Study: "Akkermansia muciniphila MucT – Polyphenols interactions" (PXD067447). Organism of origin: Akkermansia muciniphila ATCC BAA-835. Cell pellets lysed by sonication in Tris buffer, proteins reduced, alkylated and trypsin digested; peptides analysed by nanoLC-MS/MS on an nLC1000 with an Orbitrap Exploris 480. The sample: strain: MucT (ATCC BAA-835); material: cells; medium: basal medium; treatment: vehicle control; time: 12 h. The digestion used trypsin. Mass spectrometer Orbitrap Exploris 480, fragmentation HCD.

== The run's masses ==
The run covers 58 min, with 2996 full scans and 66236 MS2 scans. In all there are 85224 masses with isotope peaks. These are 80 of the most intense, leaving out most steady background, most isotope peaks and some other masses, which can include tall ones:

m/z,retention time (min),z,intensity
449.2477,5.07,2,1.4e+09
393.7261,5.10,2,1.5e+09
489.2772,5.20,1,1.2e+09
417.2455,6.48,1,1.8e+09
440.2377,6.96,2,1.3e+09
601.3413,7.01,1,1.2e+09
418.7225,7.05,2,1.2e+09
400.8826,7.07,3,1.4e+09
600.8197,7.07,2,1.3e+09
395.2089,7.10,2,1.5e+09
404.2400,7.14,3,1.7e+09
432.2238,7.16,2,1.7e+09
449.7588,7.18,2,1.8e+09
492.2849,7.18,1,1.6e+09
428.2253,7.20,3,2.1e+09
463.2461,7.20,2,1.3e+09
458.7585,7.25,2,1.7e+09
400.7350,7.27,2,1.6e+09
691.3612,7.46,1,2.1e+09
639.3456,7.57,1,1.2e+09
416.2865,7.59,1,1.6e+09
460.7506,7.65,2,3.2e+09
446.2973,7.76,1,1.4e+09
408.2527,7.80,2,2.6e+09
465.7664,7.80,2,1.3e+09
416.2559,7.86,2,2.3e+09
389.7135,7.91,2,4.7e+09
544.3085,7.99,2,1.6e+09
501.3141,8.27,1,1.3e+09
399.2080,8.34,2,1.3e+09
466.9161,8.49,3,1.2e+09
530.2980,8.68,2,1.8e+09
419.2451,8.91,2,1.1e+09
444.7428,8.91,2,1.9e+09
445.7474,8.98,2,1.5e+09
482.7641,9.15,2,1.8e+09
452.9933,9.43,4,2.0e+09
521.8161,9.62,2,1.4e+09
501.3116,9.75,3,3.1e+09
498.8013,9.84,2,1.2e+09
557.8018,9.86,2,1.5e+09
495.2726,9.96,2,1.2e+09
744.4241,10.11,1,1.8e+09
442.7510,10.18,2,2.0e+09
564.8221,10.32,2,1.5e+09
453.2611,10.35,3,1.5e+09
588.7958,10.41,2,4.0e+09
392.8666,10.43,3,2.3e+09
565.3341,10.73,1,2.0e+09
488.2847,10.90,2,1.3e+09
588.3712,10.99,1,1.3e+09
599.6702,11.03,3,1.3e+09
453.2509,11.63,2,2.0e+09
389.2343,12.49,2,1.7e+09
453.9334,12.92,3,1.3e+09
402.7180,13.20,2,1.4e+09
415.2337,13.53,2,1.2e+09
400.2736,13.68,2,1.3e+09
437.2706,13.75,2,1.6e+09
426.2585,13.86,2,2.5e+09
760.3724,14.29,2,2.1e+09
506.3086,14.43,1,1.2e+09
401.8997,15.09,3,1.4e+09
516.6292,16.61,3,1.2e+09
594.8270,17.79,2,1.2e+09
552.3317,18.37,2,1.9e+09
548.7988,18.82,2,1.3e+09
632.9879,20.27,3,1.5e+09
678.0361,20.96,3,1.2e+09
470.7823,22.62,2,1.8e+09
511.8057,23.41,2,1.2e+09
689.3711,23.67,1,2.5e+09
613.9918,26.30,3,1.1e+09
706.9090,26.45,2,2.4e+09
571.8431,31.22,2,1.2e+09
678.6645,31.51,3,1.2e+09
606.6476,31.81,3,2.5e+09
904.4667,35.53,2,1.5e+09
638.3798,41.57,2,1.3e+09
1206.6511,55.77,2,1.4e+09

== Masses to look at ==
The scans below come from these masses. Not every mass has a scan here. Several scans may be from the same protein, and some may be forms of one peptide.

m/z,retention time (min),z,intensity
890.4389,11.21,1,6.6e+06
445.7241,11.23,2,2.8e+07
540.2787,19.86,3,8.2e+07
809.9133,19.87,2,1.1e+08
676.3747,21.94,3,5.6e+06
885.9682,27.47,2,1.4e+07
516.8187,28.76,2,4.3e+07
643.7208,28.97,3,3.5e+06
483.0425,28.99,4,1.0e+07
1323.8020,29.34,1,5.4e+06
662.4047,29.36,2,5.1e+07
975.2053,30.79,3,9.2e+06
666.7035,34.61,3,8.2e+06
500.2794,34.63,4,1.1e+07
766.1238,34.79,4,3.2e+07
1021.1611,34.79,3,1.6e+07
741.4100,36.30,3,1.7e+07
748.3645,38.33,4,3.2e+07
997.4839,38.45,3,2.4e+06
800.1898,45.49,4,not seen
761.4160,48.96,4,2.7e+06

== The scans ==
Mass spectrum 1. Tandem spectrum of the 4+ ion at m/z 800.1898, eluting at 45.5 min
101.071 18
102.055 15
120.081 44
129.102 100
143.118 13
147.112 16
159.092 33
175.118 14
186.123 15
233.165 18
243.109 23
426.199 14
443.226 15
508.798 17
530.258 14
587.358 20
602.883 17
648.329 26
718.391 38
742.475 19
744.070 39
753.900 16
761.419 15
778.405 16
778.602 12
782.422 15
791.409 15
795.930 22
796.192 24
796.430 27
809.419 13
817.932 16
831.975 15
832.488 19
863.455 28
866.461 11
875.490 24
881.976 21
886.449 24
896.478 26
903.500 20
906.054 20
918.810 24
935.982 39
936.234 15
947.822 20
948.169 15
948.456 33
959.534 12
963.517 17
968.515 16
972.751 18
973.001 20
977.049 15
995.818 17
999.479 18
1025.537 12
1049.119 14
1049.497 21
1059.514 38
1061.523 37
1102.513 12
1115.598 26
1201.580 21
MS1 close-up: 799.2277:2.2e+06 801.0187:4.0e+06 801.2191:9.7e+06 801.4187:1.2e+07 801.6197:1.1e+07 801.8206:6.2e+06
Annotation: 101.071 (imm(Q)); 102.055 (imm(E)); 120.081 (imm(F)); 129.102 (y1-18); 147.112 (y1); 159.092 (imm(W)); 175.118 (b4^3); 602.883 (b10^2); 761.419 (y6-17); 795.930 (precursor-17^4); 831.975 (b14^2); 875.490 (b15^2); 959.534 (b16-18^2); 963.517 (y8)
Putative peptide: RLRPIVEQIVSIEESWNGKGQEFLLEK (low)

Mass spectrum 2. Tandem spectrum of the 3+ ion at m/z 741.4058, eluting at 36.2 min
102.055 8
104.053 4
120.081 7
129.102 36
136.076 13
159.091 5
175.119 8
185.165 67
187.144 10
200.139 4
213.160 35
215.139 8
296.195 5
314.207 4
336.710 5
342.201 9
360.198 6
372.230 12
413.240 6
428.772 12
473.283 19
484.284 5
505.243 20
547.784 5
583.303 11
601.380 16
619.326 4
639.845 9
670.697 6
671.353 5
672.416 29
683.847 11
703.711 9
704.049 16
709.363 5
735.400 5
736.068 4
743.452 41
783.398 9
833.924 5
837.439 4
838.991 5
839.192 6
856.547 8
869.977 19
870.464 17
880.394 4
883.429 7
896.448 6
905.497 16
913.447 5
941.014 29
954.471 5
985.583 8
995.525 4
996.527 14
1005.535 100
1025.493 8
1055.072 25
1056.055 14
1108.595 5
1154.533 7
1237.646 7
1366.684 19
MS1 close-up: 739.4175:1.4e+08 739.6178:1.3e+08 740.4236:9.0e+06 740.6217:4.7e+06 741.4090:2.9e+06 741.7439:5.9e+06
Annotation: 102.055 (imm(E)); 175.119 (y1); 185.165 (a2); 200.139 (internal AK); 213.160 (b2); 314.207 (a3); 336.710 (y6^2); 342.201 (b3); 360.198 (y3); 372.230 (y7^2); 413.240 (b4); 428.772 (y8^2); 473.283 (y4); 601.380 (y5); 619.326 (b11^2); 670.697 (y18^3); 672.416 (y6); 683.847 (b12^2); 703.711 (y19^3); 704.049 (y19^3 M+1); 735.400 (precursor-18^3); 743.452 (y7); 869.977 (y15^2); 905.497 (y16^2); 941.014 (y17^2); 985.583 (y9); 995.525 (b9); 996.527 (y18-18^2); 1005.535 (y18^2); 1055.072 (y19^2); 1108.595 (b10); 1237.646 (b11); 1366.684 (b12)
Putative peptide: IVEAAPREELEEIAAKLNAR (high)

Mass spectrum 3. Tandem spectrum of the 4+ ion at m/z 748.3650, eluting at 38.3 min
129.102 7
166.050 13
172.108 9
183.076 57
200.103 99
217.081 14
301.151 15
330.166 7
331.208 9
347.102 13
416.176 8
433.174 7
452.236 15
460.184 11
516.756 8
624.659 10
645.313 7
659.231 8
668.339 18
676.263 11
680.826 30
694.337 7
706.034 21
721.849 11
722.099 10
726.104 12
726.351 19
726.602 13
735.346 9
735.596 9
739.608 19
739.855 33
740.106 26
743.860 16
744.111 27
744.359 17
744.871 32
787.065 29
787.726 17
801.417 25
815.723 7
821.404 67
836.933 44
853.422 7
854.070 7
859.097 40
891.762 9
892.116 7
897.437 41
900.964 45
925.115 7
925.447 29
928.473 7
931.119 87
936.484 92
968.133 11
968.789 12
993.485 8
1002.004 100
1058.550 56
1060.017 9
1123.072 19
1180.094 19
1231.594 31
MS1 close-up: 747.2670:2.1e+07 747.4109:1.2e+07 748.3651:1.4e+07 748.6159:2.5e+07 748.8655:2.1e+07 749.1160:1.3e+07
Annotation: 172.108 (a2); 183.076 (b2-17); 200.103 (b2); 217.081 (internal TD); 301.151 (b3); 330.166 (internal TDL); 331.208 (y3); 347.102 (internal CNE); 416.176 (b4); 433.174 (internal TDLC); 452.236 (y8^2); 460.184 (internal LCNE); 516.756 (y9^2); 624.659 (y17^3); 645.313 (y11^2); 668.339 (y18^3); 680.826 (y12^2); 706.034 (y19^3); 743.860 (precursor-18^4); 744.111 (precursor-17^4); 744.359 (precursor-17^4 M+1); 744.871 (y13^2); 787.065 (y21^3); 801.417 (y14^2); 821.404 (y22^3); 836.933 (y15^2); 859.097 (y23^3); 897.437 (y24^3); 900.964 (y16^2); 931.119 (y25^3); 936.484 (y17^2); 993.485 (y18-17^2); 1002.004 (y18^2); 1058.550 (y19^2); 1123.072 (y20^2); 1180.094 (y21^2); 1231.594 (y22^2)
Putative peptide: AQTDLCNELMAQALKAQEEGRTEEVGR (very high)

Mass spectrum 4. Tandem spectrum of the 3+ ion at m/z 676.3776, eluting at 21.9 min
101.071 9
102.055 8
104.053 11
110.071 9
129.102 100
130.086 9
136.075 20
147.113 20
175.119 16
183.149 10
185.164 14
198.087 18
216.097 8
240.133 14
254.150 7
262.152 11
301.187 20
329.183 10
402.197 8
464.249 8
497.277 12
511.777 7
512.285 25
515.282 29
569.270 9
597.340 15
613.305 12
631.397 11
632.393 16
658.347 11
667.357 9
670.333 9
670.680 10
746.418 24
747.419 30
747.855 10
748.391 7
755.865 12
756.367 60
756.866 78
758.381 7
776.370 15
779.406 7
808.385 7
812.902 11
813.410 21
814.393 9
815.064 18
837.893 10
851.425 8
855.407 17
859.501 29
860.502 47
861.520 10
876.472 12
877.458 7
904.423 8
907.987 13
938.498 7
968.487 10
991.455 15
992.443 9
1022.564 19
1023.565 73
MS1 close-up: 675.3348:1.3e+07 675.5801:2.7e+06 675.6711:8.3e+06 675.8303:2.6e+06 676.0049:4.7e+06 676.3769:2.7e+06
Annotation: 101.071 (imm(Q)); 102.055 (imm(E)); 129.102 (y1-18); 130.086 (y1-17); 136.075 (imm(Y)); 147.113 (y1); 185.164 (a2); 748.391 (b12^2); 779.406 (y12^2); 907.987 (y14^2); 938.498 (y7)
Putative peptide: IVEKYELTLYQDTRKK (high)
Probably mixed in: GTGLYLDTNIKR, charge 2, m/z 675.87; its peaks: 175.119 (y1); 216.097 (b3); 329.183 (b4); 746.418 (y6); 859.501 (y7); 1022.564 (y8)

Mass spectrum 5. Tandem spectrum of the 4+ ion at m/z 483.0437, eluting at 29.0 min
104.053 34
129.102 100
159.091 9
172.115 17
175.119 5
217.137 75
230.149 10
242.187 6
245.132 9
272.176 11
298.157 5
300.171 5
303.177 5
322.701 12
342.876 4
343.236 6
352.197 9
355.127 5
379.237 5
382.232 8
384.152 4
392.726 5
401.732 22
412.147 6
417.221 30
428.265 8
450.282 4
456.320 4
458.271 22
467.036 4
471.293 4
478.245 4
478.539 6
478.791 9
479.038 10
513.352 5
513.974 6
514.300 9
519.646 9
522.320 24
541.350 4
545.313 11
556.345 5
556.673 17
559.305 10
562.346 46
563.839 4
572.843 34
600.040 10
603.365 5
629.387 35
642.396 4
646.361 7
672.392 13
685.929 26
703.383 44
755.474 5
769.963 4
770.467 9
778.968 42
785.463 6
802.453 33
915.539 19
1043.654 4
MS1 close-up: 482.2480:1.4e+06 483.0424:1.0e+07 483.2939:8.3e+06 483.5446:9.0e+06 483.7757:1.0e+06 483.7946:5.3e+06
Annotation: 104.053 (imm(M)); 159.091 (imm(W)); 175.119 (y1); 217.137 (a2); 230.149 (internal TK); 242.187 (internal IK); 245.132 (b2); 272.176 (internal WI-28); 300.171 (internal WI); 303.177 (y2); 343.236 (internal LTK); 352.197 (y6^2); 382.232 (y10^3); 392.726 (y7-18^2); 401.732 (y7^2); 417.221 (y3); 428.265 (internal IKW); 450.282 (y15^4); 456.320 (internal ILTK); 458.271 (y8^2); 478.539 (precursor-18^4); 478.791 (precursor-17^4); 479.038 (precursor-17^4 M+1); 514.300 (internal WILT); 519.646 (y13^3); 522.320 (y9^2); 541.350 (internal IKWI); 545.313 (y4); 559.305 (b4); 562.346 (y14^3); 563.839 (y10-18^2); 572.843 (y10^2); 600.040 (y15^3); 629.387 (y11^2); 642.396 (b11^2); 646.361 (y5); 672.392 (b5); 685.929 (y12^2); 703.383 (y6); 769.963 (y13-18^2); 778.968 (y13^2); 802.453 (y7); 915.539 (y8)
Putative peptide: MIKWILTKIVGTKNQR (very high)

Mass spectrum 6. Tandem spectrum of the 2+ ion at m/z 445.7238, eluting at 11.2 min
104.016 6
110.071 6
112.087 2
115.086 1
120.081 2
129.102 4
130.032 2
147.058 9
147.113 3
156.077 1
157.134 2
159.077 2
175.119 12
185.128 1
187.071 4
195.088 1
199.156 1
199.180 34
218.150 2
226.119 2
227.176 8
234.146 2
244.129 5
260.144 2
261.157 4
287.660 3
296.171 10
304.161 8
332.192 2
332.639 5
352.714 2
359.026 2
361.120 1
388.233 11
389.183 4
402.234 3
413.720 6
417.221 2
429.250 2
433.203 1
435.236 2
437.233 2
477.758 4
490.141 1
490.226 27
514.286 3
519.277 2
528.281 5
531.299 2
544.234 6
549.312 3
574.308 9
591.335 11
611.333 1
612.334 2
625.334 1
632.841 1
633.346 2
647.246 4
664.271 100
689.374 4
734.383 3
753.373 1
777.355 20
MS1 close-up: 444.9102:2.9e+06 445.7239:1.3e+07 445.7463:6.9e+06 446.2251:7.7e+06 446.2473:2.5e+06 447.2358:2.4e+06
Annotation: 112.087 (imm(R-17)); 159.077 (internal GE-28); 175.119 (y1); 187.071 (internal GE); 199.180 (a2); 227.176 (b2); 304.161 (y2); 332.639 (y5^2); 361.120 (internal C(pam)GE); 389.183 (y6^2); 433.203 (y3); 490.226 (y4); 647.246 (y5-17); 664.271 (y5); 777.355 (y6)
Putative peptide: LLC(pam)GEER (high)

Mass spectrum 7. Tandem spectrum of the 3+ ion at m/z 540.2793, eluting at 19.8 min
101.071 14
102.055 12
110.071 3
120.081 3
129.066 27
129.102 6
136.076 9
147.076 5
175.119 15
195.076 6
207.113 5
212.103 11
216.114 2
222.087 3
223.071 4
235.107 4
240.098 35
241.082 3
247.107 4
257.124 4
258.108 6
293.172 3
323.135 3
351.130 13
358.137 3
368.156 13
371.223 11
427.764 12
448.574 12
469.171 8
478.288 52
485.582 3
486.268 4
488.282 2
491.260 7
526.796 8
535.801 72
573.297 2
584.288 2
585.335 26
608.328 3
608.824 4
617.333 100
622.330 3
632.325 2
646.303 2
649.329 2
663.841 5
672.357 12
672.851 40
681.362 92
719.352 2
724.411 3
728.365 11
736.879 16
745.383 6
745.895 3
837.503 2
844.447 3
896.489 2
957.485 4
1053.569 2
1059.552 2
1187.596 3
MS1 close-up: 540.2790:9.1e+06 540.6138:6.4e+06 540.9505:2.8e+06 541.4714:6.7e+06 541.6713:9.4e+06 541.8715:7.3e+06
Annotation: 101.071 (imm(Q)); 102.055 (a1); 136.076 (imm(Y)); 175.119 (y1); 240.098 (b2-18); 241.082 (b2-17); 257.124 (internal QQ); 258.108 (b2); 293.172 (y5^2); 368.156 (b3-18); 371.223 (y6^2); 427.764 (y7^2); 478.288 (y8^2); 486.268 (internal DTLR); 488.282 (y4); 526.796 (y9-18^2); 535.801 (y9^2); 585.335 (y5); 608.328 (y10-18^2); 608.824 (y10-17^2); 617.333 (y10^2); 649.329 (b11-18^2); 672.357 (y11-18^2); 672.851 (y11-17^2); 681.362 (y11^2); 724.411 (y6-17); 736.879 (y12-17^2); 1053.569 (y9-17)
Putative peptide: EQQYDTLRPAIER (very high)

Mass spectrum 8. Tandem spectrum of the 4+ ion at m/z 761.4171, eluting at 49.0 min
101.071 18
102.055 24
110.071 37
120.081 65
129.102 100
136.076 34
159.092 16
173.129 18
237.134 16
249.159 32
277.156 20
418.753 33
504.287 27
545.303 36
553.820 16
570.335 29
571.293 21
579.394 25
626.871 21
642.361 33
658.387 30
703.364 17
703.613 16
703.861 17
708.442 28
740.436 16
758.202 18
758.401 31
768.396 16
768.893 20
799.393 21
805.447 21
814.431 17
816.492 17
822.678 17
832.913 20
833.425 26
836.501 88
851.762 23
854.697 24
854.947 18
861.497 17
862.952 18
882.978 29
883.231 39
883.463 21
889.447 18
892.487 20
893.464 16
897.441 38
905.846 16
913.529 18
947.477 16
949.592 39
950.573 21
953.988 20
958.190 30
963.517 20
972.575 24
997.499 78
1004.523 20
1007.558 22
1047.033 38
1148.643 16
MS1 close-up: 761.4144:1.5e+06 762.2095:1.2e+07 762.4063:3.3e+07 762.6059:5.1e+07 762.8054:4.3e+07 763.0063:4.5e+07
Annotation: 101.071 (imm(Q)); 102.055 (imm(E)); 120.081 (imm(F)); 129.102 (y1-18); 159.092 (imm(W)); 418.753 (b7^2); 579.394 (b5); 708.442 (b6); 768.396 (y13^2); 768.893 (y13^2 M+1); 832.913 (y14^2); 836.501 (b7); 897.441 (y15^2); 949.592 (b8); 953.988 (y16^2); 963.517 (y8); 997.499 (y17^2); 1047.033 (y18^2); 1148.643 (y10)
Putative peptide: LRPIVEQIVSIEESWNGKGQEFLLEK via the M+1 peak (high)

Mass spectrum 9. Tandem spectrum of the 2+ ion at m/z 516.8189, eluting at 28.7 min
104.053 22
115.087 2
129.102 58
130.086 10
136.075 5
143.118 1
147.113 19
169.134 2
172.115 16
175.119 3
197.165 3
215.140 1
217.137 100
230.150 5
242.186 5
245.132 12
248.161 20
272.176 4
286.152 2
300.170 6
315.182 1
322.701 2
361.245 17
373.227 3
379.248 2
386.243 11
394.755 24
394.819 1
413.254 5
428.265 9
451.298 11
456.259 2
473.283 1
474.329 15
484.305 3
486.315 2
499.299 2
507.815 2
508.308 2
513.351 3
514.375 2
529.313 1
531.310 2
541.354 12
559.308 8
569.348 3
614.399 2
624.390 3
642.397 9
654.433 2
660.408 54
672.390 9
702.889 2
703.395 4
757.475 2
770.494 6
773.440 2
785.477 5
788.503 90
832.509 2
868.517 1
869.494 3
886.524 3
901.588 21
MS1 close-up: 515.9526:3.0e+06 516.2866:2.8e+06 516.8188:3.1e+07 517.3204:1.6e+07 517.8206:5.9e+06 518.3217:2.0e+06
Relative to scan 5, this peptide measures about 896.52 Da lighter. Shared peaks include scan 5's b2, b4 and b5.
Annotation: 104.053 (imm(M)); 129.102 (y1-18); 130.086 (y1-17); 147.113 (y1); 215.140 (internal LT); 217.137 (a2); 230.150 (y2-18); 242.186 (internal IK); 245.132 (b2); 248.161 (y2); 272.176 (internal WI-28); 300.170 (internal WI); 315.182 (internal KW); 361.245 (y3); 373.227 (b3); 386.243 (y6-17^2); 394.755 (y6^2); 413.254 (internal WIL); 428.265 (internal IKW); 451.298 (y7^2); 474.329 (y4); 507.815 (precursor-18^2); 508.308 (precursor-17^2); 531.310 (a4); 541.354 (internal IKWI); 559.308 (b4); 642.397 (y5-18); 660.408 (y5); 672.390 (b5); 757.475 (a6); 770.494 (y6-18); 785.477 (b6); 788.503 (y6); 868.517 (b7-18); 869.494 (b7-17); 886.524 (b7); 901.588 (y7)
Putative peptide: MIKWILTK (very high)

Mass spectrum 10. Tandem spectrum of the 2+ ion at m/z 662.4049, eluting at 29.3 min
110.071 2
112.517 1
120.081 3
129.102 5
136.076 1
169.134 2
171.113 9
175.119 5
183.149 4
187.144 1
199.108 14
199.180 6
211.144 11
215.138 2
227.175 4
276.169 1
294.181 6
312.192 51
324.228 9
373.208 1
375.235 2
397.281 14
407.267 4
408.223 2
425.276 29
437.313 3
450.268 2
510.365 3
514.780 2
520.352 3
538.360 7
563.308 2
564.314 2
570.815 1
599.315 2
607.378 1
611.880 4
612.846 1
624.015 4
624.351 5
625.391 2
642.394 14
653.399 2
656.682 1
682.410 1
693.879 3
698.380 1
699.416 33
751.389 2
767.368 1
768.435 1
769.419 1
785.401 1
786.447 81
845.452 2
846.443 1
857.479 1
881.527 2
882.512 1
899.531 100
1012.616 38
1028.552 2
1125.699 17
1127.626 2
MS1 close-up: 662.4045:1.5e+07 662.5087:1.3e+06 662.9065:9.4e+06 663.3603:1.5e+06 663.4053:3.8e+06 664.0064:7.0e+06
Annotation: 171.113 (a2); 175.119 (y1); 183.149 (internal PL-28); 199.108 (b2); 199.180 (internal LI-28); 211.144 (internal PL); 227.175 (internal LI); 276.169 (y2); 294.181 (b3-18); 312.192 (b3); 324.228 (internal PLI); 375.235 (y3); 397.281 (a4); 407.267 (b4-18); 425.276 (b4); 437.313 (internal PLII); 450.268 (y9^2); 510.365 (a5); 520.352 (b5-18); 538.360 (b5); 607.378 (b6-18); 611.880 (y12^2); 625.391 (b6); 642.394 (y6); 653.399 (precursor-18^2); 682.410 (b7); 699.416 (y7); 768.435 (y8-18); 769.419 (y8-17); 786.447 (y8); 881.527 (y9-18); 882.512 (y9-17); 899.531 (y9); 1012.616 (y10); 1125.699 (y11)
Putative peptide: TPLIISGPAVVTR (very high)

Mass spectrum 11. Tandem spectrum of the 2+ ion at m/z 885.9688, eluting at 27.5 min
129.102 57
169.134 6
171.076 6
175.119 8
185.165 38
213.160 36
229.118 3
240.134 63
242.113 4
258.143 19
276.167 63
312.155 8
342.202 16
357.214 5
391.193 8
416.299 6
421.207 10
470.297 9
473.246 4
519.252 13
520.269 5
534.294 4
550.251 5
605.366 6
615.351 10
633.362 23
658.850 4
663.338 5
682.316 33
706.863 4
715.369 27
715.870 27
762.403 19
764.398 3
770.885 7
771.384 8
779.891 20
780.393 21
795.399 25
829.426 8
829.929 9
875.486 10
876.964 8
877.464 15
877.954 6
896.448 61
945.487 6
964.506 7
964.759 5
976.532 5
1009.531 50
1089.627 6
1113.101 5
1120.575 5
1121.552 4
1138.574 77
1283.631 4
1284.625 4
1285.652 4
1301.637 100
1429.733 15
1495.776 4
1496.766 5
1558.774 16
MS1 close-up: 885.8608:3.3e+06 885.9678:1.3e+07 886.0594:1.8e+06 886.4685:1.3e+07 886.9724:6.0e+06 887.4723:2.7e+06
Annotation: 175.119 (y1); 185.165 (a2); 213.160 (b2); 229.118 (internal VE); 240.134 (internal EK-18); 258.143 (internal EK); 276.167 (y2); 342.202 (b3); 357.214 (internal VEK); 391.193 (y3); 421.207 (internal EKY); 470.297 (b4); 519.252 (y4); 534.294 (internal KYEL); 550.251 (internal EKYE); 605.366 (a5); 615.351 (b5-18); 633.362 (b5); 682.316 (y5); 706.863 (y11-17^2); 715.369 (y11^2); 715.870 (y11^2 M+1); 762.403 (b6); 770.885 (y12-18^2); 771.384 (y12-17^2); 779.891 (y12^2); 780.393 (y12^2 M+1); 795.399 (y6); 829.426 (y13^2); 829.929 (y13^2 M+1); 875.486 (b7); 876.964 (precursor-18^2); 877.464 (precursor-18^2 M+1); 896.448 (y7); 976.532 (b8); 1009.531 (y8); 1089.627 (b9); 1121.552 (y9-17); 1138.574 (y9); 1283.631 (y10-18); 1284.625 (y10-18 M+1); 1301.637 (y10); 1429.733 (y11); 1495.776 (b12); 1558.774 (y12)
Putative peptide: IVEKYELTLYQDTR (very high)

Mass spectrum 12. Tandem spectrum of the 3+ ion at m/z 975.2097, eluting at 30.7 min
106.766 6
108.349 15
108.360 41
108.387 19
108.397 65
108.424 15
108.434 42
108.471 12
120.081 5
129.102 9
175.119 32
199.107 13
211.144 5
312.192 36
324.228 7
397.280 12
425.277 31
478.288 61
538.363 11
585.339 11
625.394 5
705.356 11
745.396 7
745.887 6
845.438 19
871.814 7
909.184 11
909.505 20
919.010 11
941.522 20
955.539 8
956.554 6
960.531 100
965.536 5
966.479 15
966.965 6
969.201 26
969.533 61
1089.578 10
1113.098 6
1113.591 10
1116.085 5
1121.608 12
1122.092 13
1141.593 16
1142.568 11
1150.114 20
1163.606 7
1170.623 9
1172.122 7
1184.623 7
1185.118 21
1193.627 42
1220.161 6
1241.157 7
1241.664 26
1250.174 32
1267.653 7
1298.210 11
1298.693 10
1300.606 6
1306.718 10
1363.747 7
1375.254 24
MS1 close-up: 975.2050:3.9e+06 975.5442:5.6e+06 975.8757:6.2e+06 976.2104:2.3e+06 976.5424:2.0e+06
Relative to scan 7, this peptide measures about 1304.79 Da heavier. Recurring here: that scan's y1, y5 and y8^2.
Annotation: 175.119 (y1); 199.107 (b2); 211.144 (internal PL); 312.192 (b3); 324.228 (internal PLI); 397.280 (a4); 425.277 (b4); 478.288 (y8^2); 538.363 (b5); 585.339 (y5); 625.394 (b6); 745.396 (y12^2); 919.010 (b17-17^2); 941.522 (y25^3); 969.201 (precursor-18^3); 969.533 (precursor-17^3); 1113.098 (y19-17^2); 1113.591 (y19-17^2 M+1); 1121.608 (y19^2); 1141.593 (y20-17^2); 1150.114 (y20^2); 1184.623 (y21-18^2); 1185.118 (y21-17^2); 1193.627 (y21^2); 1241.157 (y22-18^2); 1241.664 (y22-17^2); 1250.174 (y22^2); 1298.210 (y23-17^2); 1306.718 (y23^2); 1375.254 (b25^2)
Putative peptide: TPLIISGPAVVTREQQYDTLRPAIER (high)

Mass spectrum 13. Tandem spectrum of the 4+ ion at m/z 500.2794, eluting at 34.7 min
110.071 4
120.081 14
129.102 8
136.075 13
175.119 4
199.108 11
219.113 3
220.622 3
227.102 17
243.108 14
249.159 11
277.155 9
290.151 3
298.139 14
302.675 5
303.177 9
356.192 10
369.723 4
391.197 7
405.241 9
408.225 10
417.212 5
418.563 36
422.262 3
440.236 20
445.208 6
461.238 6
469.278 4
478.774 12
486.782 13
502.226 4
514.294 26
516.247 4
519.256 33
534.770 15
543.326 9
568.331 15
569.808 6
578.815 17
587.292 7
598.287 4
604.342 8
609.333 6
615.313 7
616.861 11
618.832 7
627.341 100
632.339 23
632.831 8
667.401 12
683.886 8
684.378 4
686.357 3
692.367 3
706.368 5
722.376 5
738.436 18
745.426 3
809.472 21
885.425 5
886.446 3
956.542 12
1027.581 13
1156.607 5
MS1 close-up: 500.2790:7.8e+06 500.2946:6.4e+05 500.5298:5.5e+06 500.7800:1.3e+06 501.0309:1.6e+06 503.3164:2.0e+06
Annotation: 110.071 (imm(H)); 120.081 (imm(F)); 136.075 (imm(Y)); 175.119 (y1); 199.108 (internal PE-28); 219.113 (internal AF); 220.622 (y4^2); 227.102 (internal PE); 243.108 (internal NQ); 249.159 (a2); 277.155 (b2); 290.151 (internal AFA); 298.139 (internal PEA); 303.177 (y3); 356.192 (internal LNQ); 369.723 (y7^2); 391.197 (b3); 405.241 (y8^2); 418.563 (y12^3); 440.236 (y4); 445.208 (internal PEAF); 469.278 (internal LNQI); 478.774 (y9^2); 502.226 (b4-17); 514.294 (y10^2); 516.247 (internal PEAFA); 519.256 (b4); 568.331 (y5); 569.808 (y11-18^2); 578.815 (y11^2); 604.342 (a5); 615.313 (b5-17); 618.832 (y12-17^2); 627.341 (y12^2); 632.339 (b5); 667.401 (y6); 683.886 (y13^2); 738.436 (y7); 745.426 (b6); 809.472 (y8); 956.542 (y9); 1027.581 (y10)
Putative peptide: YLNQILPEAFAAVKHGAR (very high)

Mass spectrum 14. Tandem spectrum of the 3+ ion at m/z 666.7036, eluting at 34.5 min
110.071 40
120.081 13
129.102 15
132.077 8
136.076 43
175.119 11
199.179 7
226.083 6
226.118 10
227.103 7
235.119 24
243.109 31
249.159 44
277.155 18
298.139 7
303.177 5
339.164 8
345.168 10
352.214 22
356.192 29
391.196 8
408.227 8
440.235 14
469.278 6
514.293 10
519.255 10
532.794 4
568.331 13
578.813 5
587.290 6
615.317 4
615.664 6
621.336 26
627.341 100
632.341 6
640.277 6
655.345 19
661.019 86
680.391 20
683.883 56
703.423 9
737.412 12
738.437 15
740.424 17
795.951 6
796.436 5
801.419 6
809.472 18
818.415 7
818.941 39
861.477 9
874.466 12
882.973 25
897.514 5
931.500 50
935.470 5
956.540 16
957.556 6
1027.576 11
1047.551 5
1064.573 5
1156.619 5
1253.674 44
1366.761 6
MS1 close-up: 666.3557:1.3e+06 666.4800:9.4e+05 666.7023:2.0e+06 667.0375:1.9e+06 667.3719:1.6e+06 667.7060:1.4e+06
The same neutral mass as scan 13, at another charge and at about the same time. Recurring here: that scan's y7, y8, y9, y10, y10^2, y11^2, y12^2 and y13^2.
Annotation: 110.071 (imm(H)); 120.081 (imm(F)); 136.076 (imm(Y)); 175.119 (y1); 227.103 (internal PE); 243.109 (internal NQ); 249.159 (a2); 277.155 (b2); 298.139 (internal PEA); 303.177 (y3); 356.192 (internal LNQ); 391.196 (b3); 440.235 (y4); 469.278 (internal LNQI); 514.293 (y10^2); 519.255 (b4); 568.331 (y5); 578.813 (y11^2); 615.317 (b5-17); 627.341 (y12^2); 632.341 (b5); 683.883 (y13^2); 738.437 (y7); 740.424 (y14^2); 809.472 (y8); 861.477 (y16^2); 956.540 (y9); 1027.576 (y10); 1156.619 (y11); 1253.674 (y12); 1366.761 (y13)
Putative peptide: YLNQILPEAFAAVKHGAR (very high)

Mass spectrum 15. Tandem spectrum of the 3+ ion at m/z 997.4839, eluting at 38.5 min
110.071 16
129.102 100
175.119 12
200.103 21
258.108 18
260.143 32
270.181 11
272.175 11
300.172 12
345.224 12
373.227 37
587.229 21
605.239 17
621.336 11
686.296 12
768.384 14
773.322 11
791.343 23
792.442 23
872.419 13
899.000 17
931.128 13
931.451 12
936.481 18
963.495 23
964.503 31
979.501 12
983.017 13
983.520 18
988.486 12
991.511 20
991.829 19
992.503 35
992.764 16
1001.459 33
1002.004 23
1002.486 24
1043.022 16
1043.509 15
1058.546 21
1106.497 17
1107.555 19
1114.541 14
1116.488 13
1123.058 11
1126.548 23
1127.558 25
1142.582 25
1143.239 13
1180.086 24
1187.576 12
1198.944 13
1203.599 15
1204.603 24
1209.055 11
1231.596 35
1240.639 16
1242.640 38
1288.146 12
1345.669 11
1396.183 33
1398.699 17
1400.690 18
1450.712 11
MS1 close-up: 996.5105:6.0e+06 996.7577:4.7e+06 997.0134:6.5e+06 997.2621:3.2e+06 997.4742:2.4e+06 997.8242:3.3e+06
Same neutral mass as scan 3, in a different charge state and at about the same time. Recurring here: scan 3's b2, y17^2, y18^2, y19^2, y20^2, y21^2 and y22^2.
Annotation: 175.119 (y1); 200.103 (b2); 936.481 (y17^2); 1002.004 (y18^2); 1058.546 (y19^2); 1114.541 (y20-17^2); 1123.058 (y20^2); 1180.086 (y21^2); 1231.596 (y22^2); 1288.146 (y23^2); 1345.669 (y24^2); 1396.183 (y25^2)
Putative peptide: AQTDLCNELMAQALKAQEEGRTEEVGR (high)
Probably mixed in: MKIWLDGKLVEQEEAKTSVFDHGTLYGDGIFEGIR, charge 4, m/z 996.26; its peaks: 260.143 (b2); 345.224 (y3); 373.227 (b3); 621.336 (y5); 963.495 (y9); 1126.548 (y10)

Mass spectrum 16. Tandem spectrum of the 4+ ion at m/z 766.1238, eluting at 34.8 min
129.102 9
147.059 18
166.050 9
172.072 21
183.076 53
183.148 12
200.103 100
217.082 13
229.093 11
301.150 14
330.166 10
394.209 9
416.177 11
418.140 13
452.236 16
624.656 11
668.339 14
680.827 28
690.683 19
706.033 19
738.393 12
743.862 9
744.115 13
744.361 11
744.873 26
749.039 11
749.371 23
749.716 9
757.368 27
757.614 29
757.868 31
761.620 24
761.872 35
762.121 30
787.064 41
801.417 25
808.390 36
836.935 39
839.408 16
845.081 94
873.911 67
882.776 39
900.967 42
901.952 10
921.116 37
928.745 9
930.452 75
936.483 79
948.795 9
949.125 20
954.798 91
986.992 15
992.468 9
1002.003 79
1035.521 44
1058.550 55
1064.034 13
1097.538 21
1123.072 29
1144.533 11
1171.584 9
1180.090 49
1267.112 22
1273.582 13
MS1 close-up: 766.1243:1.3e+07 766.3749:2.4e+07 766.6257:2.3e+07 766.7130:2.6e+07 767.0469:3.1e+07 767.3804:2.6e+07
Against scan 3, the neutral mass is about 71.04 Da heavier. The peaks in common include scan 3's y17^3, y18^2, y18^3, y19^2, y19^3, y20^2, y21^2 and y21^3. Moved by the same mass, divided by the ion's charge: that scan's y22^2 to 1267.112, y22^3 to 845.081, y23^3 to 882.776, y24^3 to 921.116, y25^3 to 954.798.
Annotation: 183.076 (b2-17); 200.103 (b2); 217.082 (internal TD); 301.150 (b3); 330.166 (internal TDL); 416.177 (b4); 418.140 (internal C(pam)NE); 452.236 (y8^2); 624.656 (y17^3); 668.339 (y18^3); 680.827 (y12^2); 706.033 (y19^3); 744.873 (y13^2); 749.039 (y20^3); 749.371 (y20^3 M+1); 761.620 (precursor-18^4); 761.872 (precursor-17^4); 762.121 (precursor-17^4 M+1); 787.064 (y21^3); 801.417 (y14^2); 836.935 (y15^2); 845.081 (y22^3); 882.776 (y23^3); 900.967 (y16^2); 921.116 (y24^3); 936.483 (y17^2); 954.798 (y25^3); 1002.003 (y18^2); 1058.550 (y19^2); 1123.072 (y20^2); 1144.533 (y10-17); 1171.584 (y21-17^2); 1180.090 (y21^2); 1267.112 (y22^2)
Putative peptide: AQTDLC(pam)NELMAQALKAQEEGRTEEVGR (high)

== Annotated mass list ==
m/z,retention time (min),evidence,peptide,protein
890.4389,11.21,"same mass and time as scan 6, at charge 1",LLC(pam)GEER,secA
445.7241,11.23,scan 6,LLC(pam)GEER,secA
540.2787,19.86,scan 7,EQQYDTLRPAIER,secA
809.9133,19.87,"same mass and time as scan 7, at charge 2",EQQYDTLRPAIER,secA
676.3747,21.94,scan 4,IVEKYELTLYQDTRKK,secA
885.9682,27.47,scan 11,IVEKYELTLYQDTR,secA
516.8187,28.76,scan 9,MIKWILTK,secA
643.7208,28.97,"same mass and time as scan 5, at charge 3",MIKWILTKIVGTKNQR,secA
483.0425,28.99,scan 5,MIKWILTKIVGTKNQR,secA
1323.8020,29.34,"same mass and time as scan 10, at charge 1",TPLIISGPAVVTR,secA
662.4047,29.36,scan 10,TPLIISGPAVVTR,secA
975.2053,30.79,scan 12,TPLIISGPAVVTREQQYDTLRPAIER,secA
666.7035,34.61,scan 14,YLNQILPEAFAAVKHGAR,secA
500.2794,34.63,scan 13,YLNQILPEAFAAVKHGAR,secA
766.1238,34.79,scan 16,AQTDLC(pam)NELMAQALKAQEEGRTEEVGR,secA
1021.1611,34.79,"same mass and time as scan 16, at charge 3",AQTDLC(pam)NELMAQALKAQEEGRTEEVGR,secA
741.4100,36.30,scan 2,IVEAAPREELEEIAAKLNAR,secA
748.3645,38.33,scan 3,AQTDLCNELMAQALKAQEEGRTEEVGR,secA
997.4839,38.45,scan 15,AQTDLCNELMAQALKAQEEGRTEEVGR,secA
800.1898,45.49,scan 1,RLRPIVEQIVSIEESWNGKGQEFLLEK (uncertain),"secA, if the peptide is right"
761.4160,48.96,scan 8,LRPIVEQIVSIEESWNGKGQEFLLEK via the M+1 peak,secA

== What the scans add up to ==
- Scans 2, 3, 4, 5, 6, 7, 8, 9, 10, 11, 12, 13, 14, 15 and 16: 12 peptides of Protein translocase subunit SecA (secA, B2UPV6). These scans cover residues 1-16, 21-46, 67-86, 128-152, 304-329, 333-359 and 386-401 of its 1117 residues. Scan 1 may belong here too.